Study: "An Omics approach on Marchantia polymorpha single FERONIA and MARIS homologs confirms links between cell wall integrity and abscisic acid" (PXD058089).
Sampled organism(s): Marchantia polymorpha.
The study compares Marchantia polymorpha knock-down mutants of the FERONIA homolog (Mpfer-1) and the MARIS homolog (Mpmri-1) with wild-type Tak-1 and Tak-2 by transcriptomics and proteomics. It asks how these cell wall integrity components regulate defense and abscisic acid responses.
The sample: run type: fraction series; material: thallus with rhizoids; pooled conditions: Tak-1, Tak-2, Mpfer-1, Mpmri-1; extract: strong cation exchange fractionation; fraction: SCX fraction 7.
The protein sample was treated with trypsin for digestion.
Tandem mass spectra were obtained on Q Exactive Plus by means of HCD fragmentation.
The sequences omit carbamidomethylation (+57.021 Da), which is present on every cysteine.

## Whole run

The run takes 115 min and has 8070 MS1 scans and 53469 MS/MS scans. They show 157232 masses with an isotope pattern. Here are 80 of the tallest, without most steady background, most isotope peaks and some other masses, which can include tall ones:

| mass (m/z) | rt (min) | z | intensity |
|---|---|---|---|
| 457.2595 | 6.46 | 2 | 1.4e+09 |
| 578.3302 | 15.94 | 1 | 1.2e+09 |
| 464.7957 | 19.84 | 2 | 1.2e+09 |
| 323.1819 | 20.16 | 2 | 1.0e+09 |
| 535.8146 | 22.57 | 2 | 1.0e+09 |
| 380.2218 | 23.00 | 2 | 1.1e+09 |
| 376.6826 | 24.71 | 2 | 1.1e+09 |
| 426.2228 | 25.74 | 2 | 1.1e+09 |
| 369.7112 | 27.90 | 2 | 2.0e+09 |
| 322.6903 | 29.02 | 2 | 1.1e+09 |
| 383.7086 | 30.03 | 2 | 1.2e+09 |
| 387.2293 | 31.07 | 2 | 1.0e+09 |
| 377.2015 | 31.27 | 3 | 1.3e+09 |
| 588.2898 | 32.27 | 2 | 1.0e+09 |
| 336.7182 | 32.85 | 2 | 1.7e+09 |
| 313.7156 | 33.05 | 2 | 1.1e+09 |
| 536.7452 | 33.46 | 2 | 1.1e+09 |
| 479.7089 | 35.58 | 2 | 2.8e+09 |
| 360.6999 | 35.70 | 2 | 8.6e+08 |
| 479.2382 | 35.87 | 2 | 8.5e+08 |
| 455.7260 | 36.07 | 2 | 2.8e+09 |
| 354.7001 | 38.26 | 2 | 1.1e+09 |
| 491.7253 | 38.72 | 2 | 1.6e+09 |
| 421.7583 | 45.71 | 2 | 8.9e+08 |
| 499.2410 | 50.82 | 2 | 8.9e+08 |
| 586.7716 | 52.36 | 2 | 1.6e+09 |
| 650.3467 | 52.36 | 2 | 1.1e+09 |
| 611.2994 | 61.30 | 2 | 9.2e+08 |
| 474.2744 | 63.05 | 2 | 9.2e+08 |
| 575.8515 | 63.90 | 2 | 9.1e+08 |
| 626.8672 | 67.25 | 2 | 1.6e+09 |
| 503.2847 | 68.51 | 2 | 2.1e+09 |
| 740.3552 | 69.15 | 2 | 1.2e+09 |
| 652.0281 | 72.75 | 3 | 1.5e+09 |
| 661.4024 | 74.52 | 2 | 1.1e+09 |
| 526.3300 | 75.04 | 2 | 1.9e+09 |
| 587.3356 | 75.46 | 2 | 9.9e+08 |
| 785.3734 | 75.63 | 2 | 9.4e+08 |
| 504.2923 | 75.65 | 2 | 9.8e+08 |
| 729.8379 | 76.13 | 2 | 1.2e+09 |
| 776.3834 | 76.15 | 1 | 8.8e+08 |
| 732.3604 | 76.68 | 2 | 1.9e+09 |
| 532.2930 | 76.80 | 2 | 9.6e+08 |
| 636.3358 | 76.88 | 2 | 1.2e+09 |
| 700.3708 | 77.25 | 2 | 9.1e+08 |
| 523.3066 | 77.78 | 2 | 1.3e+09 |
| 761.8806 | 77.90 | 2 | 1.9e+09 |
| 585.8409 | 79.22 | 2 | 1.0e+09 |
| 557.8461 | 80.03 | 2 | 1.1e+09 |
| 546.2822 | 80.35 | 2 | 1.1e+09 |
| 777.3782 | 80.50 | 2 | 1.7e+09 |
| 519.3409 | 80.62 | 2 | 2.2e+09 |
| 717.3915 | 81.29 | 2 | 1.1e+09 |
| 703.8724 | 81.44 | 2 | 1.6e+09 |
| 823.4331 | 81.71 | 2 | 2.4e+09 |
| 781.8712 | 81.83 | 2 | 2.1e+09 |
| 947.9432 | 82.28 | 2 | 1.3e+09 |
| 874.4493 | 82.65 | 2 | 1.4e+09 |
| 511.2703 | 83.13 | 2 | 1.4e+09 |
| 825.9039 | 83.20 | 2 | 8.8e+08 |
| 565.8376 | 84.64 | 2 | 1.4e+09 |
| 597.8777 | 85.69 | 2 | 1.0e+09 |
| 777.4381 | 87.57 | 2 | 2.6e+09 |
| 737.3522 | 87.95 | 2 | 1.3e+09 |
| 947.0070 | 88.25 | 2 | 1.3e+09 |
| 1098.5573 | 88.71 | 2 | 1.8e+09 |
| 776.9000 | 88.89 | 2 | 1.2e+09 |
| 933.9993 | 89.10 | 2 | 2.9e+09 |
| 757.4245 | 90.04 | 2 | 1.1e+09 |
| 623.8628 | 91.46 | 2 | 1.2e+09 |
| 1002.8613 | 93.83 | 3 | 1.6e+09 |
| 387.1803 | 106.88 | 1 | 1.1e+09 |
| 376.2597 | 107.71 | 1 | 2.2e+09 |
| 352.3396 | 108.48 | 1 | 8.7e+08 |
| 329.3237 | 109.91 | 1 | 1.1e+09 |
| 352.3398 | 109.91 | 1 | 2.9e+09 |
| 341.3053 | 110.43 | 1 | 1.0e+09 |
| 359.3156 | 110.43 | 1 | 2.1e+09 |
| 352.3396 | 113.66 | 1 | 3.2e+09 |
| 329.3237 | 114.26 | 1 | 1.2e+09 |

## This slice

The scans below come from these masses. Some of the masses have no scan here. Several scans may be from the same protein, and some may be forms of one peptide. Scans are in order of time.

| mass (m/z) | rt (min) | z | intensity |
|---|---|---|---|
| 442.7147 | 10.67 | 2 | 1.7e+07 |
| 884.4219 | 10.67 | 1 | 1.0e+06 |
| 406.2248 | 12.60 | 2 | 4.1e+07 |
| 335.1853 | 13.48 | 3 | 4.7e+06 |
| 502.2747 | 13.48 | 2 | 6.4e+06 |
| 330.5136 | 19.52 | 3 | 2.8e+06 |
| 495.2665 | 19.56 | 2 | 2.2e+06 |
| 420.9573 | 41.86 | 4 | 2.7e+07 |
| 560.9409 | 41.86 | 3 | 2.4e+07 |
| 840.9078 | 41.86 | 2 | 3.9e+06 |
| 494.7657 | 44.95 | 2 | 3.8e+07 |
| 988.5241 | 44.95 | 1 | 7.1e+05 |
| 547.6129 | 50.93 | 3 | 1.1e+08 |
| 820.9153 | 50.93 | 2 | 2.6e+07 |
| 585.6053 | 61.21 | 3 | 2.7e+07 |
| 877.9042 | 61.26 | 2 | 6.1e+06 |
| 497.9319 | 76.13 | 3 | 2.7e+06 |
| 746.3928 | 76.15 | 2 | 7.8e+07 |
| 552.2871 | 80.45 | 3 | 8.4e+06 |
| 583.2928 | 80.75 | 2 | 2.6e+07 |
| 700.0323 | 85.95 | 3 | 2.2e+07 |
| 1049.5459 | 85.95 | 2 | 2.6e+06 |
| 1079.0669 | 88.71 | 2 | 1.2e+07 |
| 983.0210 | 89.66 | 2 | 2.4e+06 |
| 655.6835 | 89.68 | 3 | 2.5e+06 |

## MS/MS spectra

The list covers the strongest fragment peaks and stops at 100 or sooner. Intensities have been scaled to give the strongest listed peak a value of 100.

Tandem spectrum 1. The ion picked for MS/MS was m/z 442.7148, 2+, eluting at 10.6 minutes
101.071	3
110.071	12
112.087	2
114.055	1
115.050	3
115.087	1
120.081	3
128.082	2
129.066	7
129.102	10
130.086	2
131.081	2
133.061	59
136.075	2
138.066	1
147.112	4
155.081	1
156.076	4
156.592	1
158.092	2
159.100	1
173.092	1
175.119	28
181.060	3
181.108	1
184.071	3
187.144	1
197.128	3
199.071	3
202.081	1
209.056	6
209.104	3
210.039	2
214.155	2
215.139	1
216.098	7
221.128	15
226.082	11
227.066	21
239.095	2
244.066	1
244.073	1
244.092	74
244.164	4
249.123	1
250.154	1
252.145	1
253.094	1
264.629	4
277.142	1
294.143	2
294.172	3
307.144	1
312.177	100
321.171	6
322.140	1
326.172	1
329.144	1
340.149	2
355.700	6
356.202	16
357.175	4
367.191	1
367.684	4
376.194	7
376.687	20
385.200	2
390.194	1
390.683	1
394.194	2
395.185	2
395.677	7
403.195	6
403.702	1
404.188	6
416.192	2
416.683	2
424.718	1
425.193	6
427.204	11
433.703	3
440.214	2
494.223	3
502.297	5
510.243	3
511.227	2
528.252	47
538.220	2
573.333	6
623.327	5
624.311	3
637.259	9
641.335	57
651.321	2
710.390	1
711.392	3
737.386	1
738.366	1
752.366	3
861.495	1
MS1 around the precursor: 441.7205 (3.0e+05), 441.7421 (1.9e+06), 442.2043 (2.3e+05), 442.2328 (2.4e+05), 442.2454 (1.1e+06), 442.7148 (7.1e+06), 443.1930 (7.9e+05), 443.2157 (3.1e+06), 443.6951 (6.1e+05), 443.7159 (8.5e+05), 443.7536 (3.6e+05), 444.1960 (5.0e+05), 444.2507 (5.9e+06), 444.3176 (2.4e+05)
Interpreted peaks: 101.071 = immonium Q, 110.071 = immonium H, 112.087 = immonium R-NH3, 158.092 = y_1-NH3, 175.119 = y_1, 187.144 = int(LT-CO), 197.128 = int(LT-H2O), 215.139 = int(LT), 216.098 = a_2, 226.082 = b_2-H2O, 227.066 = b_2-NH3, 244.092 = b_2, 253.094 = int(DH), 264.629 = y_4^2, 312.177 = y_2, 321.171 = y_5^2, 340.149 = b_3-NH3, 357.175 = b_3, 376.194 = y_6-H2O^2, 376.687 = y_6-NH3^2, 385.200 = y_6^2, 427.204 = y_3, 440.214 = b_4-H2O, 510.243 = y_4-H2O, 511.227 = y_4-NH3, 528.252 = y_4, 623.327 = y_5-H2O, 624.311 = y_5-NH3, 641.335 = y_5, 752.366 = y_6-NH3
Peptide matches:
1. DQLTDHR	99%
Source protein: Phosphoribulokinase/uridine kinase domain-containing protein (Mp_5g22480, A0AAF6BL48)

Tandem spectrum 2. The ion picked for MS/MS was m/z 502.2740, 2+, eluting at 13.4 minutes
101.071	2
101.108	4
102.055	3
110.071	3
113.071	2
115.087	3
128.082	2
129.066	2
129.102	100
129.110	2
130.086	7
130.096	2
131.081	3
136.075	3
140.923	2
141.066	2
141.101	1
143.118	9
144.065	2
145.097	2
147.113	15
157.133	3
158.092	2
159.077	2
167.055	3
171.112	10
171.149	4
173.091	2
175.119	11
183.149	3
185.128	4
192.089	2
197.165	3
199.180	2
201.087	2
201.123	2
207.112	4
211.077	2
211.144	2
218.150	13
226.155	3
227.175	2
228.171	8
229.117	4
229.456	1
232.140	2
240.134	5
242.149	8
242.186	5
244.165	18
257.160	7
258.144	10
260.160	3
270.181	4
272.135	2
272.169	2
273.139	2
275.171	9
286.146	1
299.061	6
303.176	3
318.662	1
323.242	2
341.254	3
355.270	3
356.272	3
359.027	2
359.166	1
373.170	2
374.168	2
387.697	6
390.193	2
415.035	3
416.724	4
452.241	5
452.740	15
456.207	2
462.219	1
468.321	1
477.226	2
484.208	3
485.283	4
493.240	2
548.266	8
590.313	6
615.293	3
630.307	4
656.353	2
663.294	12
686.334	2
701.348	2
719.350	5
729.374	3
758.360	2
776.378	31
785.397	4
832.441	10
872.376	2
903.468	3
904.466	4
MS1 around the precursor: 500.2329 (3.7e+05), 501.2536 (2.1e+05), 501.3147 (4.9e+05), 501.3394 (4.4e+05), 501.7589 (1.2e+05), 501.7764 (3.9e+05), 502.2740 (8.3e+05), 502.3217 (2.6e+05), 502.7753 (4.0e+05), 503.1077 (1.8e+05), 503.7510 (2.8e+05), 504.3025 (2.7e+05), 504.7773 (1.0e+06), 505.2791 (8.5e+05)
Interpreted peaks: 101.071 = immonium Q, 101.108 = immonium K, 129.102 = y_1-H2O, 130.086 = y_1-NH3, 147.113 = y_1, 211.144 = b_2-NH3, 228.171 = b_2, 257.160 = y_2-H2O, 258.144 = y_2-NH3, 275.171 = y_2, 323.242 = b_3-H2O, 341.254 = b_3, 373.170 = y_3-NH3, 452.740 = y_8^2, 477.226 = y_4, 548.266 = y_5, 663.294 = y_6, 729.374 = b_7, 758.360 = y_7-H2O, 776.378 = y_7, 904.466 = y_8
Peptide matches:
1. VKLDASDQK	99%
Source protein: proline--tRNA ligase (AXG93_2145s1010, A0A176W001)

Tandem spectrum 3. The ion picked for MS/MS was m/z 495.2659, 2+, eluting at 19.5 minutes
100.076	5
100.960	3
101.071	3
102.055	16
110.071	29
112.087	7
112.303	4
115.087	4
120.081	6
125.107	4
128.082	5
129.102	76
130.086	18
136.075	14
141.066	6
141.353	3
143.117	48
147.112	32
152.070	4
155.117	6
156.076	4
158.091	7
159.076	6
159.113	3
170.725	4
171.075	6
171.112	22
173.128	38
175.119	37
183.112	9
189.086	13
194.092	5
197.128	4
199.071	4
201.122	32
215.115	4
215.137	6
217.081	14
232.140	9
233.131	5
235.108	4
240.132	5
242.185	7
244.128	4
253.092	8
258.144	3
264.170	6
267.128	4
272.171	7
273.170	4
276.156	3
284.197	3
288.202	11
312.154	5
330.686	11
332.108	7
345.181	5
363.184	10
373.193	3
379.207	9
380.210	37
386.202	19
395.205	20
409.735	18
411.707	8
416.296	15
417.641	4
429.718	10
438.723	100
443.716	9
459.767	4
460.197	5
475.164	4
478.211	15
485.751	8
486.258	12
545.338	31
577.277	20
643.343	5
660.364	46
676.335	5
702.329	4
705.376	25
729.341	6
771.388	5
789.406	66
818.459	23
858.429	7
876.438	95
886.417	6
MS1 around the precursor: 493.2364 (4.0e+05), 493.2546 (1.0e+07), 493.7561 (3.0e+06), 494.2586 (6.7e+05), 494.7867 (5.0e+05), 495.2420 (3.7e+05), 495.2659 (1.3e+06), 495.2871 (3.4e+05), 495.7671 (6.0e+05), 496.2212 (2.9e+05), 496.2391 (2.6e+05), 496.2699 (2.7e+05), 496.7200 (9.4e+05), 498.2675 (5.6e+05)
Interpreted peaks: 102.055 = immonium E, 112.087 = immonium R-NH3, 158.091 = y_1-NH3, 173.128 = a_2, 175.119 = y_1, 183.112 = b_2-H2O, 189.086 = int(SE-CO), 199.071 = int(SE-H2O), 201.122 = b_2, 217.081 = int(SE), 240.132 = int(EK-H2O), 242.185 = int(KI), 258.144 = int(EK), 264.170 = y_4-H2O^2, 273.170 = y_4^2, 288.202 = y_2, 312.154 = b_3-H2O, 330.686 = y_5^2, 332.108 = int(SED), 386.202 = y_6-H2O^2, 395.205 = y_6^2, 416.296 = y_3, 429.718 = y_7-H2O^2, 438.723 = y_7^2, 486.258 = p-H2O^2, 545.338 = y_4, 643.343 = y_5-NH3, 660.364 = y_5, 702.329 = b_6, 789.406 = y_6, 858.429 = y_7-H2O, 876.438 = y_7
Peptide matches:
1. LSEDEKIR	99%
Source protein: Phosphoribulokinase/uridine kinase domain-containing protein (Mp_5g22480, A0AAF6BL48)

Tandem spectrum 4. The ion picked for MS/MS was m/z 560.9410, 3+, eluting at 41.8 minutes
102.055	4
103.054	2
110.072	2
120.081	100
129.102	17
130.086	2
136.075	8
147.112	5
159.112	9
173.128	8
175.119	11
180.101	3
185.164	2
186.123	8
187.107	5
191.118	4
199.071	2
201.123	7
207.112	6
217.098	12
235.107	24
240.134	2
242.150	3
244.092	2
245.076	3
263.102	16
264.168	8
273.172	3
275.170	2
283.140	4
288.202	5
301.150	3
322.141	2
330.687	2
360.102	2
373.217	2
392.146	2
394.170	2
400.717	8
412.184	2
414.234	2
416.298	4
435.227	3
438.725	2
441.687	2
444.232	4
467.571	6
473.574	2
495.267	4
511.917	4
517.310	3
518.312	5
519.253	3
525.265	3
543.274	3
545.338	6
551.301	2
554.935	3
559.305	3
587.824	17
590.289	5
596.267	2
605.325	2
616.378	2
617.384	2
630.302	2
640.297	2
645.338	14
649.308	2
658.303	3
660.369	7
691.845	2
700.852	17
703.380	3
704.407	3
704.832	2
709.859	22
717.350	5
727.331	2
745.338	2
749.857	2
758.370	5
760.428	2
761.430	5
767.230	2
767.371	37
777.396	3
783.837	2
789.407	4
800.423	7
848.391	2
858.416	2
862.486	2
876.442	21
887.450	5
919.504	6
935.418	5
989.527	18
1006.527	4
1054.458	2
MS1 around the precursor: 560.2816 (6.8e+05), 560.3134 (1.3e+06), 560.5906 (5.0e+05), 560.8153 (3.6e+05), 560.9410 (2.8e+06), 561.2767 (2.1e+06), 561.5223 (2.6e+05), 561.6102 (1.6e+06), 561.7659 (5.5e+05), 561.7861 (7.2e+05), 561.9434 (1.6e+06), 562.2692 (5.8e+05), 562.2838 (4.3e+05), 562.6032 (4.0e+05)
Compared with scan 3, the neutral mass is about 691.28 Da heavier. Shared peaks include scan 3's y_3, y_4, y_4^2, y_5, y_5^2, y_6, y_7 and y_7^2.
Interpreted peaks: 102.055 = immonium E, 120.081 = immonium F, 173.128 = int(LS-CO), 175.119 = y_1, 186.123 = int(GK), 201.123 = int(LS), 235.107 = a_2, 245.076 = int(DE), 263.102 = b_2, 264.168 = y_4-H2O^2, 273.172 = y_4^2, 288.202 = y_2, 301.150 = int(DGK), 330.687 = y_5^2, 360.102 = int(DED), 392.146 = b_3, 414.234 = int(DGKL), 416.298 = y_3, 438.725 = y_7^2, 473.574 = y_12^3, 495.267 = y_8^2, 511.917 = y_13^3, 545.338 = y_4, 554.935 = p-H2O^3, 587.824 = y_10^2, 645.338 = y_11^2, 660.369 = y_5, 700.852 = y_12-H2O^2, 709.859 = y_12^2, 745.338 = b_13-NH3^2, 758.370 = y_13-H2O^2, 767.371 = y_13^2, 789.407 = y_6, 876.442 = y_7, 989.527 = y_8
Peptide matches:
1. FDEDGKLSEDEKIR	99%
Source protein: Phosphoribulokinase/uridine kinase domain-containing protein (Mp_5g22480, A0AAF6BL48)

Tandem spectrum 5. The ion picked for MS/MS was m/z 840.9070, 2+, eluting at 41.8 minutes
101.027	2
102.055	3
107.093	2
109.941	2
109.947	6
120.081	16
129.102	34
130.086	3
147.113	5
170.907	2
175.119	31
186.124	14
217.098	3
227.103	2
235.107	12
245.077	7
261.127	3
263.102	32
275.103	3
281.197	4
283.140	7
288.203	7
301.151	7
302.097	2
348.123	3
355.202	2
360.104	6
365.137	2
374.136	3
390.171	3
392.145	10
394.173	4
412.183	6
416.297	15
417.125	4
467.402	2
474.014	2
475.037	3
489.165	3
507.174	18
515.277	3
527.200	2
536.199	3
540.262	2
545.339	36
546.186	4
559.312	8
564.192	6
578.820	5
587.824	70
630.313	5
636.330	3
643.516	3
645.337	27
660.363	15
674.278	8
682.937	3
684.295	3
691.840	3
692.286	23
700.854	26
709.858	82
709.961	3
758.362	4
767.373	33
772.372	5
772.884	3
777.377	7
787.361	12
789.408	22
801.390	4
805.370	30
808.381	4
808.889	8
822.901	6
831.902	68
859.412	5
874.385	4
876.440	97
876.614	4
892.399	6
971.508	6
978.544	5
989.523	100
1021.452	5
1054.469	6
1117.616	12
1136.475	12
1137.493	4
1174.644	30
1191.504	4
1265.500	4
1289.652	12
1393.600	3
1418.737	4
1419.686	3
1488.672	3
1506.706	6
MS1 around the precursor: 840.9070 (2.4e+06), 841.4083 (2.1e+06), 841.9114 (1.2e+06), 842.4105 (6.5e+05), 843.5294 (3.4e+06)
The same neutral mass as scan 4, at another charge and at about the same time. Shared peaks include that scan's y_5, y_6, y_7, y_8, y_10^2, y_11^2, y_12^2 and y_13^2.
Interpreted peaks: 102.055 = immonium E, 120.081 = immonium F, 175.119 = y_1, 186.124 = int(GK), 235.107 = a_2, 245.077 = int(DE), 263.102 = b_2, 288.203 = y_2, 301.151 = int(DGK), 302.097 = int(EDG), 360.104 = int(DED), 374.136 = b_3-H2O, 392.145 = b_3, 416.297 = y_3, 417.125 = int(DEDG), 489.165 = b_4-H2O, 507.174 = b_4, 536.199 = a_5, 545.339 = y_4, 546.186 = b_5-H2O, 559.312 = y_9^2, 564.192 = b_5, 578.820 = y_10-H2O^2, 587.824 = y_10^2, 636.330 = y_11-H2O^2, 645.337 = y_11^2, 660.363 = y_5, 674.278 = b_6-H2O, 692.286 = b_6, 700.854 = y_12-H2O^2, 709.858 = y_12^2, 758.362 = y_13-H2O^2, 767.373 = y_13^2, 777.377 = a_7, 787.361 = b_7-H2O, 789.408 = y_6, 805.370 = b_7, 831.902 = p-H2O^2, 859.412 = y_7-NH3, 874.385 = b_8-H2O, 876.440 = y_7, 892.399 = b_8, 971.508 = y_8-H2O, 989.523 = y_8, 1021.452 = b_9, 1117.616 = y_9, 1136.475 = b_10, 1174.644 = y_10, 1265.500 = b_11, 1289.652 = y_11, 1393.600 = b_12, 1488.672 = b_13-H2O, 1506.706 = b_13
Peptide matches:
1. FDEDGKLSEDEKIR	99%
Source protein: Phosphoribulokinase/uridine kinase domain-containing protein (Mp_5g22480, A0AAF6BL48)

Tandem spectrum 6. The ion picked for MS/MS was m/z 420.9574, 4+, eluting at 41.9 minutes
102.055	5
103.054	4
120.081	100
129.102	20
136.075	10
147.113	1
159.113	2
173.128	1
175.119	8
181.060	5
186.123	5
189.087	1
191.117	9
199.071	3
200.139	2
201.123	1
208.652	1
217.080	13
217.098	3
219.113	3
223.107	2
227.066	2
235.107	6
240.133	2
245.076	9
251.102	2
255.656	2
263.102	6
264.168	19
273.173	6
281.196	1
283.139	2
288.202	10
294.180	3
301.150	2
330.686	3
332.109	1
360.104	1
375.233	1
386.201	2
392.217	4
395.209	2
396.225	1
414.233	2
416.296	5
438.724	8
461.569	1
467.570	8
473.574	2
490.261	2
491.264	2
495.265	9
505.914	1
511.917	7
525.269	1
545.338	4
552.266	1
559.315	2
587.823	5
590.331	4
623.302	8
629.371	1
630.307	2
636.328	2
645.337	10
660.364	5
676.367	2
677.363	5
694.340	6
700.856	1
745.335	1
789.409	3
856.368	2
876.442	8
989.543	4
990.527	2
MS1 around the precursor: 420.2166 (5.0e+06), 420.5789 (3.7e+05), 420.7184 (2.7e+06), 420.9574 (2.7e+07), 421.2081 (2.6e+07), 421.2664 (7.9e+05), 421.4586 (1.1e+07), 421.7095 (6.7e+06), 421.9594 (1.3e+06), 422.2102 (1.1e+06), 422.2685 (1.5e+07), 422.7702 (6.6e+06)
Same neutral mass as scan 4, at another charge and at about the same time. The peaks in common include that scan's y_6, y_7, y_7^2, y_8^2, y_10^2, y_11^2, y_12^3 and y_13^3.
Interpreted peaks: 102.055 = immonium E, 120.081 = immonium F, 173.128 = int(LS-CO), 175.119 = y_1, 186.123 = int(GK), 189.087 = int(SE-CO), 199.071 = int(SE-H2O), 200.139 = y_3-NH3^2, 201.123 = int(LS), 208.652 = y_3^2, 217.080 = int(SE), 227.066 = int(DE-H2O), 235.107 = a_2, 245.076 = int(DE), 263.102 = b_2, 264.168 = y_4-H2O^2, 273.173 = y_4^2, 288.202 = y_2, 301.150 = int(DGK), 330.686 = y_5^2, 332.109 = int(SED), 360.104 = int(DED), 386.201 = y_6-H2O^2, 392.217 = y_10^3, 395.209 = y_6^2, 414.233 = int(DGKL), 416.296 = y_3, 438.724 = y_7^2, 473.574 = y_12^3, 495.265 = y_8^2, 511.917 = y_13^3, 545.338 = y_4, 559.315 = y_9^2, 587.823 = y_10^2, 636.328 = y_11-H2O^2, 645.337 = y_11^2, 660.364 = y_5, 700.856 = y_12-H2O^2, 745.335 = b_13-NH3^2, 789.409 = y_6, 876.442 = y_7
Peptide matches:
1. FDEDGKLSEDEKIR	99%
Source protein: Phosphoribulokinase/uridine kinase domain-containing protein (Mp_5g22480, A0AAF6BL48)

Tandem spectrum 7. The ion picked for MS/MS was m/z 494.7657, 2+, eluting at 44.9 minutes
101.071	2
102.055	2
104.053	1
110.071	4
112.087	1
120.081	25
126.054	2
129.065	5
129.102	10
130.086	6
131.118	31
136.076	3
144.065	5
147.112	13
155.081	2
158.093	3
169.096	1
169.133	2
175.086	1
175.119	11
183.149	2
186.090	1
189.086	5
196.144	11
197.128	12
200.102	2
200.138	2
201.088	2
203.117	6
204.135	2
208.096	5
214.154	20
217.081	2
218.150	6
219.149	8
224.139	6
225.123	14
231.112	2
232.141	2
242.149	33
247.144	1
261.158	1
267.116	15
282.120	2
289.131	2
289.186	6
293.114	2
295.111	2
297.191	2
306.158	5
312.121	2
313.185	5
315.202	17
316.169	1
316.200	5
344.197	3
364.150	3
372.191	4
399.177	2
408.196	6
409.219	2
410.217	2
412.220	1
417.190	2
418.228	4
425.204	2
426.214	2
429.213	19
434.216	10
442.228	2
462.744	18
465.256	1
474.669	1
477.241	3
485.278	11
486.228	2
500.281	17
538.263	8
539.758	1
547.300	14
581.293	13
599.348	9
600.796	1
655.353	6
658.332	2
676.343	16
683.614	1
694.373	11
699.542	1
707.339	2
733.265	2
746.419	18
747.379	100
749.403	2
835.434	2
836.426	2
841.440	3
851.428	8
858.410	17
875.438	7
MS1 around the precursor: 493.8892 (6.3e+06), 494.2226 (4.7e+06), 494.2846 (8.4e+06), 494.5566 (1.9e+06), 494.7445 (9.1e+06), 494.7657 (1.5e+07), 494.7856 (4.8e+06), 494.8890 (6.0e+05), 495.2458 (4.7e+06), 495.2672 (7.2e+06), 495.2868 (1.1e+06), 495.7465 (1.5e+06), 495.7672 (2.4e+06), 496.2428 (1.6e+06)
Interpreted peaks: 101.071 = immonium Q, 102.055 = immonium E, 104.053 = immonium M, 112.087 = immonium R-NH3, 158.093 = y_1-NH3, 175.119 = y_1, 200.102 = int(QA), 201.088 = int(AE), 214.154 = a_2, 224.139 = b_2-H2O, 225.123 = b_2-NH3, 242.149 = b_2, 289.131 = y_2-NH3, 306.158 = y_2, 313.185 = b_3, 417.190 = y_3-NH3, 425.204 = b_4-NH3, 429.213 = y_7-H2O^2, 434.216 = y_3, 442.228 = b_4, 547.300 = y_4, 658.332 = y_5-H2O, 676.343 = y_5, 747.379 = y_6, 858.410 = y_7-NH3, 875.438 = y_7
Peptide matches:
1. LQAEIQMR	99%
Source protein: Phosphoribulokinase/uridine kinase domain-containing protein (Mp_5g22480, A0AAF6BL48)
Looks chimeric with: M[Oxidation]FIYEAAK (2+), giving 147.112 = y_1, 218.150 = y_2, 289.186 = y_3, 295.111 = b_2, 408.196 = b_3, 418.228 = y_4, 581.293 = y_5, 694.373 = y_6, 841.440 = y_7

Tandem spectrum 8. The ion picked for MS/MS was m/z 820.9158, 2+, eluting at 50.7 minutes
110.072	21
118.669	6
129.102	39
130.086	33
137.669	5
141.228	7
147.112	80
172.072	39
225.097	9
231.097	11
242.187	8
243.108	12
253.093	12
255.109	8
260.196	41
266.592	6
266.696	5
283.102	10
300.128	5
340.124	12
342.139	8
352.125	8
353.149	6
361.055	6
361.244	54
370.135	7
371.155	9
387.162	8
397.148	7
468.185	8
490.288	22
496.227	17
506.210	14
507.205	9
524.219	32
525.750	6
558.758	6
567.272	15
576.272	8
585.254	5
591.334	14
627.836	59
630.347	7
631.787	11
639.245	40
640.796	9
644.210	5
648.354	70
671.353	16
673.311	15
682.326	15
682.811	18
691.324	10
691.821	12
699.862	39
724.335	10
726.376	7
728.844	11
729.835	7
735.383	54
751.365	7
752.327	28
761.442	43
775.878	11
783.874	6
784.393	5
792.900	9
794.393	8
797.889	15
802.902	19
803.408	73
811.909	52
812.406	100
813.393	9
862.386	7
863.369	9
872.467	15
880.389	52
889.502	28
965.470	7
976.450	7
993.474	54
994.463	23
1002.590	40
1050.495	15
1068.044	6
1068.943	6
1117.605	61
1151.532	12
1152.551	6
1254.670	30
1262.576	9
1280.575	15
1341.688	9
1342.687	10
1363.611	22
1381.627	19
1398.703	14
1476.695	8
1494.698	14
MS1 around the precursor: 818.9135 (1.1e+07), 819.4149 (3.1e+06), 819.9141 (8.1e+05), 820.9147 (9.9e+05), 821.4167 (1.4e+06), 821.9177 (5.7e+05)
Interpreted peaks: 110.072 = immonium H, 129.102 = y_1-H2O, 130.086 = y_1-NH3, 147.112 = y_1, 172.072 = b_2, 225.097 = b_3-H2O, 231.097 = int(TE), 242.187 = y_2-H2O, 243.108 = b_3, 253.093 = int(HD), 260.196 = y_2, 283.102 = b_4-NH3, 300.128 = b_4, 340.124 = int(SHD), 361.244 = y_3, 370.135 = b_5-NH3, 387.162 = b_5, 397.148 = int(GSHD), 490.288 = y_4, 496.227 = a_6, 506.210 = b_6-H2O, 524.219 = b_6, 525.750 = b_11^2, 567.272 = b_12-H2O^2, 576.272 = b_12^2, 591.334 = y_5, 627.836 = y_11^2, 630.347 = y_6-H2O, 631.787 = b_13-H2O^2, 639.245 = b_7, 640.796 = b_13^2, 648.354 = y_6, 671.353 = y_12^2, 682.811 = b_14-NH3^2, 691.324 = b_14^2, 691.821 = b_14^2 isotope, 699.862 = y_13^2, 724.335 = a_8, 726.376 = y_14-H2O^2, 735.383 = y_14^2, 752.327 = b_8, 761.442 = y_7, 811.909 = p-H2O^2, 812.406 = p-NH3^2, 862.386 = b_9-H2O, 863.369 = b_9-NH3, 872.467 = y_8-NH3, 880.389 = b_9, 889.502 = y_8, 976.450 = b_10-NH3, 993.474 = b_10, 1002.590 = y_9, 1050.495 = b_11, 1117.605 = y_10, 1151.532 = b_12, 1254.670 = y_11, 1262.576 = b_13-H2O, 1280.575 = b_13, 1341.688 = y_12, 1342.687 = y_12 isotope, 1363.611 = b_14-H2O, 1381.627 = b_14, 1398.703 = y_13, 1476.695 = b_15-H2O, 1494.698 = b_15
Peptide matches:
1. GNAGSHDLQLGTETLK	99%
Source protein: Phosphoribulokinase/uridine kinase domain-containing protein (Mp_5g22480, A0AAF6BL48)

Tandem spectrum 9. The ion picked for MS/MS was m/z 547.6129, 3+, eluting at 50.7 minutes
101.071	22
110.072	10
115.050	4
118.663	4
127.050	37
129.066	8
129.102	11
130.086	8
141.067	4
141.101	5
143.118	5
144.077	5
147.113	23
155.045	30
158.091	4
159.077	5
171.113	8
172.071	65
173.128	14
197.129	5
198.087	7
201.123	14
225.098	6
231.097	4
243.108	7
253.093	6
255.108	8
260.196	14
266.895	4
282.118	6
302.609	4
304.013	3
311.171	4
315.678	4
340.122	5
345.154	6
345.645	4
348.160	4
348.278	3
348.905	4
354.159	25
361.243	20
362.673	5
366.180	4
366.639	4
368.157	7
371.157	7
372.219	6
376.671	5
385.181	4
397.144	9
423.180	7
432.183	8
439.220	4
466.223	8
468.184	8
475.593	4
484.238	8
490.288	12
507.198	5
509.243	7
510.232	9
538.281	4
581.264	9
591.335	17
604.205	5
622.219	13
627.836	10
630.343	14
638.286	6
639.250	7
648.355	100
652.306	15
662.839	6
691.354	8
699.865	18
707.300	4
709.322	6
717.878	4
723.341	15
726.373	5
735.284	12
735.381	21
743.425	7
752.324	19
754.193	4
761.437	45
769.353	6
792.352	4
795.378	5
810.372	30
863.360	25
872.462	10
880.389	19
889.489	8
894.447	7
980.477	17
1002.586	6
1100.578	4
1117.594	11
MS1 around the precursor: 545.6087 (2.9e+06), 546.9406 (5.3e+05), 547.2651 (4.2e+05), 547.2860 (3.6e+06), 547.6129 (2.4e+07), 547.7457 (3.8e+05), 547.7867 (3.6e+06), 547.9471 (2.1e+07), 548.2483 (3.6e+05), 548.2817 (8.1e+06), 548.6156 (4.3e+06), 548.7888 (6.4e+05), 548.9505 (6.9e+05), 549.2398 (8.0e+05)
Same neutral mass as scan 8, in a different charge state and at about the same time. Shared peaks include scan 8's y_6, y_7, y_8, y_9, y_10, y_11^2, y_13^2 and y_14^2.
Interpreted peaks: 101.071 = immonium Q, 110.072 = immonium H, 129.066 = int(AG), 129.102 = y_1-H2O, 130.086 = y_1-NH3, 141.067 = int(GT-H2O), 143.118 = int(LG-CO), 144.077 = a_2, 147.113 = y_1, 155.045 = b_2-NH3, 159.077 = int(GT), 171.113 = int(LG), 172.071 = b_2, 225.098 = b_3-H2O, 231.097 = int(TE), 243.108 = b_3, 253.093 = int(HD), 260.196 = y_2, 282.118 = b_4-H2O, 315.678 = y_6-H2O^2, 340.122 = int(SHD), 361.243 = y_3, 368.157 = b_8-NH3^2, 372.219 = y_7-H2O^2, 376.671 = b_8^2, 397.144 = int(GSHD), 432.183 = b_9-NH3^2, 490.288 = y_4, 507.198 = b_6-NH3, 591.335 = y_5, 622.219 = b_7-NH3, 627.836 = y_11^2, 630.343 = y_6-H2O, 639.250 = b_7, 648.355 = y_6, 662.839 = y_12-NH3^2, 691.354 = y_13-NH3^2, 699.865 = y_13^2, 726.373 = y_14-H2O^2, 735.381 = y_14^2, 743.425 = y_7-H2O, 752.324 = b_8, 761.437 = y_7, 863.360 = b_9-NH3, 872.462 = y_8-NH3, 880.389 = b_9, 889.489 = y_8, 1002.586 = y_9, 1100.578 = y_10-NH3, 1117.594 = y_10
Peptide matches:
1. GNAGSHDLQLGTETLK	99%
Source protein: Phosphoribulokinase/uridine kinase domain-containing protein (Mp_5g22480, A0AAF6BL48)

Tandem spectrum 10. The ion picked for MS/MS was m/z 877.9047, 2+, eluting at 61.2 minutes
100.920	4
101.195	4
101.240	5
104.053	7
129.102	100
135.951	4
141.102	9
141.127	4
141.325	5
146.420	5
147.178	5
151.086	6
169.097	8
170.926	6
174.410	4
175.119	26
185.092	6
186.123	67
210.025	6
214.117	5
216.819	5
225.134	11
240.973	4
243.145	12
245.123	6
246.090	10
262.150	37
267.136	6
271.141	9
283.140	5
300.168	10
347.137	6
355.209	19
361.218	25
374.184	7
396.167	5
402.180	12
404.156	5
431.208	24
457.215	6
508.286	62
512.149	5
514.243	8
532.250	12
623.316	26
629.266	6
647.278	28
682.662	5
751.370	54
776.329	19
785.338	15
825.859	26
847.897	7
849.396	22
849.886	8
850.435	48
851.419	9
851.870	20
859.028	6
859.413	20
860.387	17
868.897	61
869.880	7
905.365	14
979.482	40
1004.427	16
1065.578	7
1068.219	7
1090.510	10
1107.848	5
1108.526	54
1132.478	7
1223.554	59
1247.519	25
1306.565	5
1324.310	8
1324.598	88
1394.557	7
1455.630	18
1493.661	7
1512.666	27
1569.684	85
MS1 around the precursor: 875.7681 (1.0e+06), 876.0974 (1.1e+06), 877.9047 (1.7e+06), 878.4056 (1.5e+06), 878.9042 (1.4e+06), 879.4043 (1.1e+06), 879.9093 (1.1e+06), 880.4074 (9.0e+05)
Interpreted peaks: 104.053 = immonium M, 169.097 = b_2-NH3, 175.119 = y_1, 186.123 = b_2, 225.134 = b_3-H2O, 243.145 = b_3, 245.123 = y_2-NH3, 246.090 = int(GGM), 262.150 = y_2, 283.140 = b_4-NH3, 300.168 = b_4, 347.137 = int(GGMT), 361.218 = y_3, 374.184 = int(KGGM), 431.208 = b_5, 508.286 = y_4, 514.243 = b_6-H2O, 532.250 = b_6, 623.316 = y_5, 629.266 = b_7-H2O, 647.278 = b_7, 751.370 = y_6, 776.329 = b_8, 785.338 = y_14^2, 849.396 = y_15^2, 850.435 = y_7, 868.897 = p-H2O^2, 905.365 = b_9, 979.482 = y_8, 1004.427 = b_10, 1090.510 = y_9-H2O, 1108.526 = y_9, 1132.478 = b_11, 1223.554 = y_10, 1247.519 = b_12, 1324.598 = y_11, 1455.630 = y_12, 1493.661 = b_14, 1512.666 = y_13, 1569.684 = y_14
Peptide matches:
1. GKGGMTDEEVQDFVSR	99%
Source protein: Phosphoribulokinase/uridine kinase domain-containing protein (Mp_5g22480, A0AAF6BL48)

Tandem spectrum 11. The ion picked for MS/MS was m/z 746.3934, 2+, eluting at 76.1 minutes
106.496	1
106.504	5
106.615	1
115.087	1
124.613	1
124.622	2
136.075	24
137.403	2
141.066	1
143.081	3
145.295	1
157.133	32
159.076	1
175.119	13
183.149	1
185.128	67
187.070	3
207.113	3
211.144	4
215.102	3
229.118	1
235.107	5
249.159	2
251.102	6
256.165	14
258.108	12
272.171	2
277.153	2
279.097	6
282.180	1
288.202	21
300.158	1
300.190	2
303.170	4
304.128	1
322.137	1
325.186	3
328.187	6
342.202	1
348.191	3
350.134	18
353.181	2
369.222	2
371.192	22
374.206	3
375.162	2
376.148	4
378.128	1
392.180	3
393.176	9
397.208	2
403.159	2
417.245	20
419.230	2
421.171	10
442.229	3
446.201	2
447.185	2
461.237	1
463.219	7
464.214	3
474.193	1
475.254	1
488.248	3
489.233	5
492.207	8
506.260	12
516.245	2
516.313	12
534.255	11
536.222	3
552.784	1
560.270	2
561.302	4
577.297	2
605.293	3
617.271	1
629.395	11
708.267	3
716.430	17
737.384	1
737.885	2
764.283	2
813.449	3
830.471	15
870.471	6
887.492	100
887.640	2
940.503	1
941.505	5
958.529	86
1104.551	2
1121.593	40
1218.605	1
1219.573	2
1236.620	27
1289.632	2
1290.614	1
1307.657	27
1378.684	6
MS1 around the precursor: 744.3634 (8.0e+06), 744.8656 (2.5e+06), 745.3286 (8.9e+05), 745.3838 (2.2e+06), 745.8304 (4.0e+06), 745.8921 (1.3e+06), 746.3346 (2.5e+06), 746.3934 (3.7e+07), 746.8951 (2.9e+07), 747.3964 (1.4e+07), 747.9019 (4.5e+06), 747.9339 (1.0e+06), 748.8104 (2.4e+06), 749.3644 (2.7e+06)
Interpreted peaks: 115.087 = int(AA-CO), 136.075 = immonium Y, 143.081 = int(AA), 157.133 = a_2, 159.076 = int(AD-CO), 175.119 = y_1, 185.128 = b_2, 187.070 = int(AD), 207.113 = int(YA-CO), 229.118 = int(VE), 235.107 = int(YA), 251.102 = int(DY-CO), 256.165 = b_3, 258.108 = int(AAD), 279.097 = int(DY), 282.180 = int(SLV-H2O), 288.202 = y_2, 300.190 = int(SLV), 342.202 = int(LVE), 350.134 = int(ADY), 353.181 = b_4-H2O, 371.192 = b_4, 417.245 = y_3, 421.171 = int(AADY), 506.260 = a_5, 516.245 = b_5-H2O, 516.313 = y_4, 534.255 = b_5, 552.784 = y_10-NH3^2, 561.302 = y_10^2, 577.297 = a_6, 605.293 = b_6, 629.395 = y_5, 716.430 = y_6, 737.384 = p-H2O^2, 737.885 = p-NH3^2, 813.449 = y_7-NH3, 830.471 = y_7, 870.471 = y_8-NH3, 887.492 = y_8, 941.505 = y_9-NH3, 958.529 = y_9, 1121.593 = y_10, 1218.605 = y_11-H2O, 1236.620 = y_11, 1307.657 = y_12, 1378.684 = y_13
Peptide matches:
1. LAADYAGNSLVELR	99%
Source protein: Phosphoribulokinase/uridine kinase domain-containing protein (Mp_5g22480, A0AAF6BL48)

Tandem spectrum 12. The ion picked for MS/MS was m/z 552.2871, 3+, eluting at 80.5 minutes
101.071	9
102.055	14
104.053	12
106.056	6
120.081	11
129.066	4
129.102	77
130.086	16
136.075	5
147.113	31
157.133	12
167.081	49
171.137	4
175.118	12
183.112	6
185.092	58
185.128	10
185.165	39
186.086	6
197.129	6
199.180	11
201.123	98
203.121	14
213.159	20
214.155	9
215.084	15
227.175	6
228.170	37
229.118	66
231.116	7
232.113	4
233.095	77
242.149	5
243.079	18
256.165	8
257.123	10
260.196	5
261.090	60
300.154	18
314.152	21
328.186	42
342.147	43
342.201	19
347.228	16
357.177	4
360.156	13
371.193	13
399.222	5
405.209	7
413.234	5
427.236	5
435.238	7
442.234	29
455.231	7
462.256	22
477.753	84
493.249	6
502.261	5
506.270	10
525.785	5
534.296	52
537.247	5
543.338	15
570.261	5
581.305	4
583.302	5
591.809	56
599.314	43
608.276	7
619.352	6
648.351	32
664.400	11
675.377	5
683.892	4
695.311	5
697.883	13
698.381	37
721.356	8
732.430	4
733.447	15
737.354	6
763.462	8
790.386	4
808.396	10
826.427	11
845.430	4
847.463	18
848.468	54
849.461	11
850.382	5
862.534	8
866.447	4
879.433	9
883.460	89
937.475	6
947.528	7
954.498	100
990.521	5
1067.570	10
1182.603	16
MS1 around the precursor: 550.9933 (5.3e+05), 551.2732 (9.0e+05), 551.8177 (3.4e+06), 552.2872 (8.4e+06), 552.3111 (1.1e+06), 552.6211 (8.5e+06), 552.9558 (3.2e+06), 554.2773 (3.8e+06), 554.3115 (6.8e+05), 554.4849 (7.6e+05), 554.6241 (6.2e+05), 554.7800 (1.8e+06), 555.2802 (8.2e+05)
Interpreted peaks: 101.071 = immonium Q, 102.055 = a_1, 104.053 = immonium M, 129.066 = int(AG), 129.102 = y_1-H2O, 130.086 = y_1-NH3, 147.113 = y_1, 157.133 = int(IA-CO), 183.112 = int(SL-H2O), 185.128 = int(IA), 185.165 = int(VL-CO), 186.086 = int(GQ), 201.123 = int(SL), 203.121 = int(MV-CO), 213.159 = int(VL), 229.118 = int(LD), 231.116 = int(MV), 233.095 = a_2, 242.149 = int(IAG), 243.079 = b_2-H2O, 257.123 = int(AGQ), 260.196 = y_2, 261.090 = b_2, 300.154 = int(DIA), 328.186 = int(VLD), 342.147 = b_3-H2O, 342.201 = int(LDI), 347.228 = y_3, 357.177 = int(DIAG), 360.156 = b_3, 405.209 = y_7-NH3^2, 442.234 = y_8^2, 455.231 = b_4-H2O, 462.256 = y_4, 477.753 = y_9^2, 525.785 = y_10-NH3^2, 534.296 = y_10^2, 570.261 = b_5-H2O, 581.305 = y_5-H2O, 591.809 = y_11^2, 599.314 = y_5, 648.351 = y_12^2, 697.883 = y_13^2, 698.381 = y_6, 883.460 = y_8, 937.475 = y_9-NH3, 954.498 = y_9, 1182.603 = y_11
Peptide matches:
1. EMVLDIAGQVHDSLK	99%
Source protein: proline--tRNA ligase (AXG93_2145s1010, A0A176W001)

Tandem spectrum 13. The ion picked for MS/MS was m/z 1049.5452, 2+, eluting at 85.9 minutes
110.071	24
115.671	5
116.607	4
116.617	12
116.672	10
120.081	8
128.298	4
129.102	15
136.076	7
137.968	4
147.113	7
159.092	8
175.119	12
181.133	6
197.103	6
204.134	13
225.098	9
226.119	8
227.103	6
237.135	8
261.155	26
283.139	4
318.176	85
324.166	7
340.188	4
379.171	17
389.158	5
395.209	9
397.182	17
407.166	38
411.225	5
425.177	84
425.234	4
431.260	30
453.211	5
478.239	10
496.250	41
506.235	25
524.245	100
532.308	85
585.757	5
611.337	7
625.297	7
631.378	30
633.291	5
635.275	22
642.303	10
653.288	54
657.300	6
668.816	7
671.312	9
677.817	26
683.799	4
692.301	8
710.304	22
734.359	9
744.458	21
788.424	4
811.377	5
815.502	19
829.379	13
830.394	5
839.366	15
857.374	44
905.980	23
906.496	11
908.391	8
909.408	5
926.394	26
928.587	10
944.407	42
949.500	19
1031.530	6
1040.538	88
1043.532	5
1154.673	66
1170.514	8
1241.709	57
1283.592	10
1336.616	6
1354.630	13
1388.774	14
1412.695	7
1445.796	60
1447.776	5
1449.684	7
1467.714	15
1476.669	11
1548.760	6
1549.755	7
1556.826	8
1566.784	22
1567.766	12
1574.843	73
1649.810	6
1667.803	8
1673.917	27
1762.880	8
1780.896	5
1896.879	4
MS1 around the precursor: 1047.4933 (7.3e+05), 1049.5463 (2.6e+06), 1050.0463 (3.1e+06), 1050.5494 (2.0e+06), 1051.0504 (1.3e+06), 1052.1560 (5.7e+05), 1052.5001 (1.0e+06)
Interpreted peaks: 110.071 = immonium H, 120.081 = immonium F, 129.102 = y_1-H2O, 147.113 = y_1, 197.103 = int(SH-CO), 204.134 = y_2, 225.098 = int(SH), 227.103 = int(PE), 237.135 = int(HV), 261.155 = y_3, 318.176 = y_4, 324.166 = int(SHV), 340.188 = int(PEL), 397.182 = a_4, 407.166 = b_4-H2O, 411.225 = int(PELA), 425.177 = b_4, 431.260 = y_5, 453.211 = int(SHVE), 496.250 = a_5, 506.235 = b_5-H2O, 524.245 = b_5, 532.308 = y_6, 585.757 = b_11^2, 625.297 = a_6, 631.378 = y_7, 633.291 = b_12-H2O^2, 635.275 = b_6-H2O, 642.303 = b_12^2, 653.288 = b_6, 668.816 = b_13-H2O^2, 677.817 = b_13^2, 692.301 = b_7-H2O, 710.304 = b_7, 734.359 = b_14^2, 744.458 = y_8, 815.502 = y_9, 829.379 = a_8, 839.366 = b_8-H2O, 857.374 = b_8, 905.980 = y_18^2, 926.394 = b_9-H2O, 928.587 = y_10, 944.407 = b_9, 949.500 = y_19^2, 1040.538 = p-H2O^2, 1154.673 = y_12, 1170.514 = b_11, 1241.709 = y_13, 1283.592 = b_12, 1336.616 = b_13-H2O, 1354.630 = b_13, 1388.774 = y_14, 1445.796 = y_15, 1449.684 = b_14-H2O, 1467.714 = b_14, 1548.760 = b_15-H2O, 1549.755 = b_15-H2O isotope, 1556.826 = y_16-H2O, 1566.784 = b_15, 1574.843 = y_16, 1649.810 = b_16-H2O, 1667.803 = b_16, 1673.917 = y_17, 1762.880 = b_17-H2O, 1780.896 = b_17
Peptide matches:
1. EASHVEGFSPELALVTIGGGK	99%
Source protein: proline--tRNA ligase (AXG93_2145s1010, A0A176W001)

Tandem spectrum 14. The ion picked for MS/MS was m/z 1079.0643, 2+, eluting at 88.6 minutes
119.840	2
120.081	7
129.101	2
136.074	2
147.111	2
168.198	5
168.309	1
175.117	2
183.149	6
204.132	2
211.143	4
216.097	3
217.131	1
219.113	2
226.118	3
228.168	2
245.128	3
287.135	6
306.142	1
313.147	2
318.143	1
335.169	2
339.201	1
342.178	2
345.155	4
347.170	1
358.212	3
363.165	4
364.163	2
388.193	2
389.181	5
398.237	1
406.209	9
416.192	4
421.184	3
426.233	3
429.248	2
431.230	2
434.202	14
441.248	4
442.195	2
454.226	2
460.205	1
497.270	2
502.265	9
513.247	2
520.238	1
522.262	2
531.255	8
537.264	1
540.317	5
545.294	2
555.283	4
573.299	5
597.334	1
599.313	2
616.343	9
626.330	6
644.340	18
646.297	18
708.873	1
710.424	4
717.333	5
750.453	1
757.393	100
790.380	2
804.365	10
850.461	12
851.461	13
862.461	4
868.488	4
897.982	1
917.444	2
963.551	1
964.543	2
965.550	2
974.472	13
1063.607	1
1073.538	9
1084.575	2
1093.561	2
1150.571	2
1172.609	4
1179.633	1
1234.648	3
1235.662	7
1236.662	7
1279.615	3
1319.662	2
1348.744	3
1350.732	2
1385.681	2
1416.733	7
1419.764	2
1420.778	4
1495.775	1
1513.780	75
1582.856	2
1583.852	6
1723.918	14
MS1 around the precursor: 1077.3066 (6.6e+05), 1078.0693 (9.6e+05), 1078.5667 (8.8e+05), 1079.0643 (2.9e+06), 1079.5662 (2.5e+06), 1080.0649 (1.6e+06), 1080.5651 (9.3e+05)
Interpreted peaks: 120.081 = immonium F, 129.101 = y_1-H2O, 147.111 = y_1, 183.149 = int(PI-CO), 204.132 = y_2, 211.143 = int(PI), 216.097 = int(ASG), 217.131 = int(PF-CO), 219.113 = b_2, 226.118 = int(PQ), 245.128 = int(PF), 287.135 = int(ASGA), 306.142 = b_3, 313.147 = int(SGAP), 335.169 = a_4, 339.201 = int(GAPI), 342.178 = int(PPF), 345.155 = b_4-H2O, 363.165 = b_4, 364.163 = y_3, 406.209 = a_5, 416.192 = b_5-H2O, 421.184 = y_4, 434.202 = b_5, 441.248 = int(PPFV), 513.247 = b_6-H2O, 531.255 = b_6, 540.317 = int(PPFVV), 597.334 = int(PPFVVG), 616.343 = a_7, 626.330 = b_7-H2O, 644.340 = b_7, 646.297 = y_6, 708.873 = y_14^2, 717.333 = y_7, 757.393 = y_15^2, 804.365 = y_8, 862.461 = y_17^2, 897.982 = y_18^2, 917.444 = y_9, 974.472 = y_10, 1073.538 = y_11, 1084.575 = b_11, 1172.609 = y_12, 1319.662 = y_13, 1416.733 = y_14, 1495.775 = y_15-H2O, 1513.780 = y_15, 1723.918 = y_17
Peptide matches:
1. FASGAPIPPFVVGISAPQGCGK	99%
Source protein: Phosphoribulokinase/uridine kinase domain-containing protein (Mp_5g22480, A0AAF6BL48)

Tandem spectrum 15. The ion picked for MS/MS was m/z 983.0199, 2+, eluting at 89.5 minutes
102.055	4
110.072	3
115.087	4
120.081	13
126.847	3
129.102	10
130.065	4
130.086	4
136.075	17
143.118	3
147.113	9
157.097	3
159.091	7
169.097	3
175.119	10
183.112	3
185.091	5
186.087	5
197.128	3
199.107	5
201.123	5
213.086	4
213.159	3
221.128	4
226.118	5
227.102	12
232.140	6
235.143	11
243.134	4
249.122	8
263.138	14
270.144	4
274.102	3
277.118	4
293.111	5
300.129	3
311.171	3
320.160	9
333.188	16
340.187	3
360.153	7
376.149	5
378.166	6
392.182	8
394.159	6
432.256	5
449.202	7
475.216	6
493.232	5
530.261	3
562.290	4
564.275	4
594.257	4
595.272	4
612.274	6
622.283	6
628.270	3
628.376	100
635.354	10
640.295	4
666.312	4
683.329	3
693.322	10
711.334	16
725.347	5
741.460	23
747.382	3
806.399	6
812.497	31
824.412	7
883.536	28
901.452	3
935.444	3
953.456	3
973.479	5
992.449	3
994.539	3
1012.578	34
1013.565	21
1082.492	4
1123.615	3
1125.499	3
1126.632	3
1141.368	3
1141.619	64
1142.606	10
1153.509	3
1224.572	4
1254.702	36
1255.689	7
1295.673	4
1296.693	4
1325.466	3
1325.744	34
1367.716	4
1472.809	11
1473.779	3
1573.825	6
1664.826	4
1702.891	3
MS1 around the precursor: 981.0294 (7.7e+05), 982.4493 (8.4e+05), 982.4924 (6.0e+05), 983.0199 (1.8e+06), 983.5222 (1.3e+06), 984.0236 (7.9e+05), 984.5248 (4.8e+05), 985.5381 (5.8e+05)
Interpreted peaks: 102.055 = immonium E, 120.081 = immonium F, 136.075 = immonium Y, 175.119 = y_1, 183.112 = int(VT-H2O), 197.128 = int(PV), 201.123 = int(VT), 221.128 = int(TF-CO), 232.140 = y_2, 235.143 = a_2, 243.134 = int(IE), 249.122 = int(TF), 263.138 = b_2, 293.111 = int(YE), 320.160 = int(TFA), 333.188 = y_3, 360.153 = int(ETF-H2O), 376.149 = int(YET-H2O), 378.166 = int(ETF), 392.182 = b_3, 394.159 = int(YET), 432.256 = y_4, 449.202 = int(ETFA), 475.216 = b_4-H2O, 493.232 = b_4, 622.283 = b_5-H2O, 628.376 = y_6, 640.295 = b_5, 693.322 = b_6-H2O, 711.334 = b_6, 741.460 = y_7, 806.399 = b_7-H2O, 812.497 = y_8, 824.412 = b_7, 883.536 = y_9, 935.444 = b_8-H2O, 953.456 = b_8, 1012.578 = y_10, 1082.492 = b_9, 1123.615 = y_11-H2O, 1141.619 = y_11, 1224.572 = b_11, 1254.702 = y_12, 1325.744 = y_13, 1472.809 = y_14, 1702.891 = y_16
Peptide matches:
1. VYETFAIEEAAIPVVTGR	99%
Source protein: proline--tRNA ligase (AXG93_2145s1010, A0A176W001)

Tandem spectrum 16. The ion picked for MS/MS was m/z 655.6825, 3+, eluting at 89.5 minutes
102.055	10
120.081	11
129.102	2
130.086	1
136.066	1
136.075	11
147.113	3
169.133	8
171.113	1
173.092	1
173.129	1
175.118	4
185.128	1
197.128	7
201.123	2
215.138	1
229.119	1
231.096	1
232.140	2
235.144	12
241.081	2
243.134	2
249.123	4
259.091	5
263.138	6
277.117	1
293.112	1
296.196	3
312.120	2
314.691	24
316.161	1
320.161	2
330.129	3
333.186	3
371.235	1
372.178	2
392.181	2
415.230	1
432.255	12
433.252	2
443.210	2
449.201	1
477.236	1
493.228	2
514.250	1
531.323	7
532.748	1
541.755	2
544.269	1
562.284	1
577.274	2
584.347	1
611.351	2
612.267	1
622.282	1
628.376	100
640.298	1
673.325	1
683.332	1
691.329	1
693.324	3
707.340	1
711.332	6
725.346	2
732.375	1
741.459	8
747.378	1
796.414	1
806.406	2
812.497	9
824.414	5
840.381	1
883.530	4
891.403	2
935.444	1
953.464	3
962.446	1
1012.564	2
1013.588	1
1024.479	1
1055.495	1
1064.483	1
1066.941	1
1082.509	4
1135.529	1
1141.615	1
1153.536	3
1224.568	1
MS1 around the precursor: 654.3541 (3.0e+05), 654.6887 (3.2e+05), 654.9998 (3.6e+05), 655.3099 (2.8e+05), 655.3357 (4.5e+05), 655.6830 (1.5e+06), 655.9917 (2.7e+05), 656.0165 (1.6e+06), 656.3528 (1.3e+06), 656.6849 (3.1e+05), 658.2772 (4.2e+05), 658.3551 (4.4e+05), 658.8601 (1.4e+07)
Same neutral mass as scan 15, at another charge and at about the same time. Recurring here: that scan's y_2, y_3, y_4, y_6, y_7, y_8, y_9 and y_11.
Interpreted peaks: 102.055 = immonium E, 120.081 = immonium F, 136.075 = immonium Y, 169.133 = int(PV-CO), 173.129 = int(VT-CO), 175.118 = y_1, 185.128 = int(AI), 197.128 = int(PV), 201.123 = int(VT), 215.138 = int(IE-CO), 231.096 = int(ET), 232.140 = y_2, 235.144 = a_2, 241.081 = int(EE-H2O), 243.134 = int(IE), 249.123 = int(TF), 259.091 = int(EE), 263.138 = b_2, 293.112 = int(YE), 296.196 = int(PVV), 312.120 = int(EEA-H2O), 314.691 = y_6^2, 316.161 = y_3-NH3, 320.161 = int(TFA), 330.129 = int(EEA), 333.186 = y_3, 371.235 = y_7^2, 372.178 = int(IEE), 392.181 = b_3, 415.230 = y_4-NH3, 432.255 = y_4, 443.210 = int(AIEE), 449.201 = int(ETFA), 493.228 = b_4, 531.323 = y_5, 611.351 = y_6-NH3, 622.282 = b_5-H2O, 628.376 = y_6, 640.298 = b_5, 693.324 = b_6-H2O, 711.332 = b_6, 741.459 = y_7, 806.406 = b_7-H2O, 812.497 = y_8, 824.414 = b_7, 883.530 = y_9, 935.444 = b_8-H2O, 953.464 = b_8, 1064.483 = b_9-H2O, 1082.509 = b_9, 1135.529 = b_10-H2O, 1141.615 = y_11, 1153.536 = b_10, 1224.568 = b_11
Peptide matches:
1. VYETFAIEEAAIPVVTGR	99%
Source protein: proline--tRNA ligase (AXG93_2145s1010, A0A176W001)

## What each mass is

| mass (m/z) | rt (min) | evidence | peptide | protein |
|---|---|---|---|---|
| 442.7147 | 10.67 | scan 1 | DQLTDHR | Phosphoribulokinase/uridine kinase domain-containing protein (A0AAF6BL48) |
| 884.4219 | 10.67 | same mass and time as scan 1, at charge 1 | DQLTDHR | Phosphoribulokinase/uridine kinase domain-containing protein (A0AAF6BL48) |
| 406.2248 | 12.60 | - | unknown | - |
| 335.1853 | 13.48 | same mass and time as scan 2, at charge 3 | VKLDASDQK | proline--tRNA ligase (A0A176W001) |
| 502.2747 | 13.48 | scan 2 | VKLDASDQK | proline--tRNA ligase (A0A176W001) |
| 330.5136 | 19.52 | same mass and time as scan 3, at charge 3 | LSEDEKIR | Phosphoribulokinase/uridine kinase domain-containing protein (A0AAF6BL48) |
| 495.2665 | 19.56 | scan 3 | LSEDEKIR | Phosphoribulokinase/uridine kinase domain-containing protein (A0AAF6BL48) |
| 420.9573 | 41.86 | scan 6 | FDEDGKLSEDEKIR | Phosphoribulokinase/uridine kinase domain-containing protein (A0AAF6BL48) |
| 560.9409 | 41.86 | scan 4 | FDEDGKLSEDEKIR | Phosphoribulokinase/uridine kinase domain-containing protein (A0AAF6BL48) |
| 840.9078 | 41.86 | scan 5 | FDEDGKLSEDEKIR | Phosphoribulokinase/uridine kinase domain-containing protein (A0AAF6BL48) |
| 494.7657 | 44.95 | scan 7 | LQAEIQMR | Phosphoribulokinase/uridine kinase domain-containing protein (A0AAF6BL48) |
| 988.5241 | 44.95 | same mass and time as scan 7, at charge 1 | LQAEIQMR | Phosphoribulokinase/uridine kinase domain-containing protein (A0AAF6BL48) |
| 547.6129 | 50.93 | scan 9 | GNAGSHDLQLGTETLK | Phosphoribulokinase/uridine kinase domain-containing protein (A0AAF6BL48) |
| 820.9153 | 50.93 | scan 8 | GNAGSHDLQLGTETLK | Phosphoribulokinase/uridine kinase domain-containing protein (A0AAF6BL48) |
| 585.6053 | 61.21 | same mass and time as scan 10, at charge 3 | GKGGMTDEEVQDFVSR | Phosphoribulokinase/uridine kinase domain-containing protein (A0AAF6BL48) |
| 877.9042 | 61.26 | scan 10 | GKGGMTDEEVQDFVSR | Phosphoribulokinase/uridine kinase domain-containing protein (A0AAF6BL48) |
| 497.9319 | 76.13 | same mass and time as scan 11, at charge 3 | LAADYAGNSLVELR | Phosphoribulokinase/uridine kinase domain-containing protein (A0AAF6BL48) |
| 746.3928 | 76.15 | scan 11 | LAADYAGNSLVELR | Phosphoribulokinase/uridine kinase domain-containing protein (A0AAF6BL48) |
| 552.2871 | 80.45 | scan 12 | EMVLDIAGQVHDSLK | proline--tRNA ligase (A0A176W001) |
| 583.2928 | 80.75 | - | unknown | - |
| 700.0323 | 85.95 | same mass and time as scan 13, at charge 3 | EASHVEGFSPELALVTIGGGK | proline--tRNA ligase (A0A176W001) |
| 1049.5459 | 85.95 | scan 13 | EASHVEGFSPELALVTIGGGK | proline--tRNA ligase (A0A176W001) |
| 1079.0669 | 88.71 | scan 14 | FASGAPIPPFVVGISAPQGCGK | Phosphoribulokinase/uridine kinase domain-containing protein (A0AAF6BL48) |
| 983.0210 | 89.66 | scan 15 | VYETFAIEEAAIPVVTGR | proline--tRNA ligase (A0A176W001) |
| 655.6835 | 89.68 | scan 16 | VYETFAIEEAAIPVVTGR | proline--tRNA ligase (A0A176W001) |

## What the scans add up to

- Scans 1, 3, 4, 5, 6, 7, 8, 9, 10, 11 and 14: 8 peptides of Phosphoribulokinase/uridine kinase domain-containing protein (Mp_5g22480, A0AAF6BL48). These scans cover residues 128-141, 155-161, 164-185, 221-250, 355-362 and 365-380 of its 418 residues.
- Scans 2, 12, 13, 15 and 16: 4 peptides of proline--tRNA ligase (AXG93_2145s1010, A0A176W001). These scans cover residues 168-188, 269-286, 391-405 and 411-419 of its 570 residues.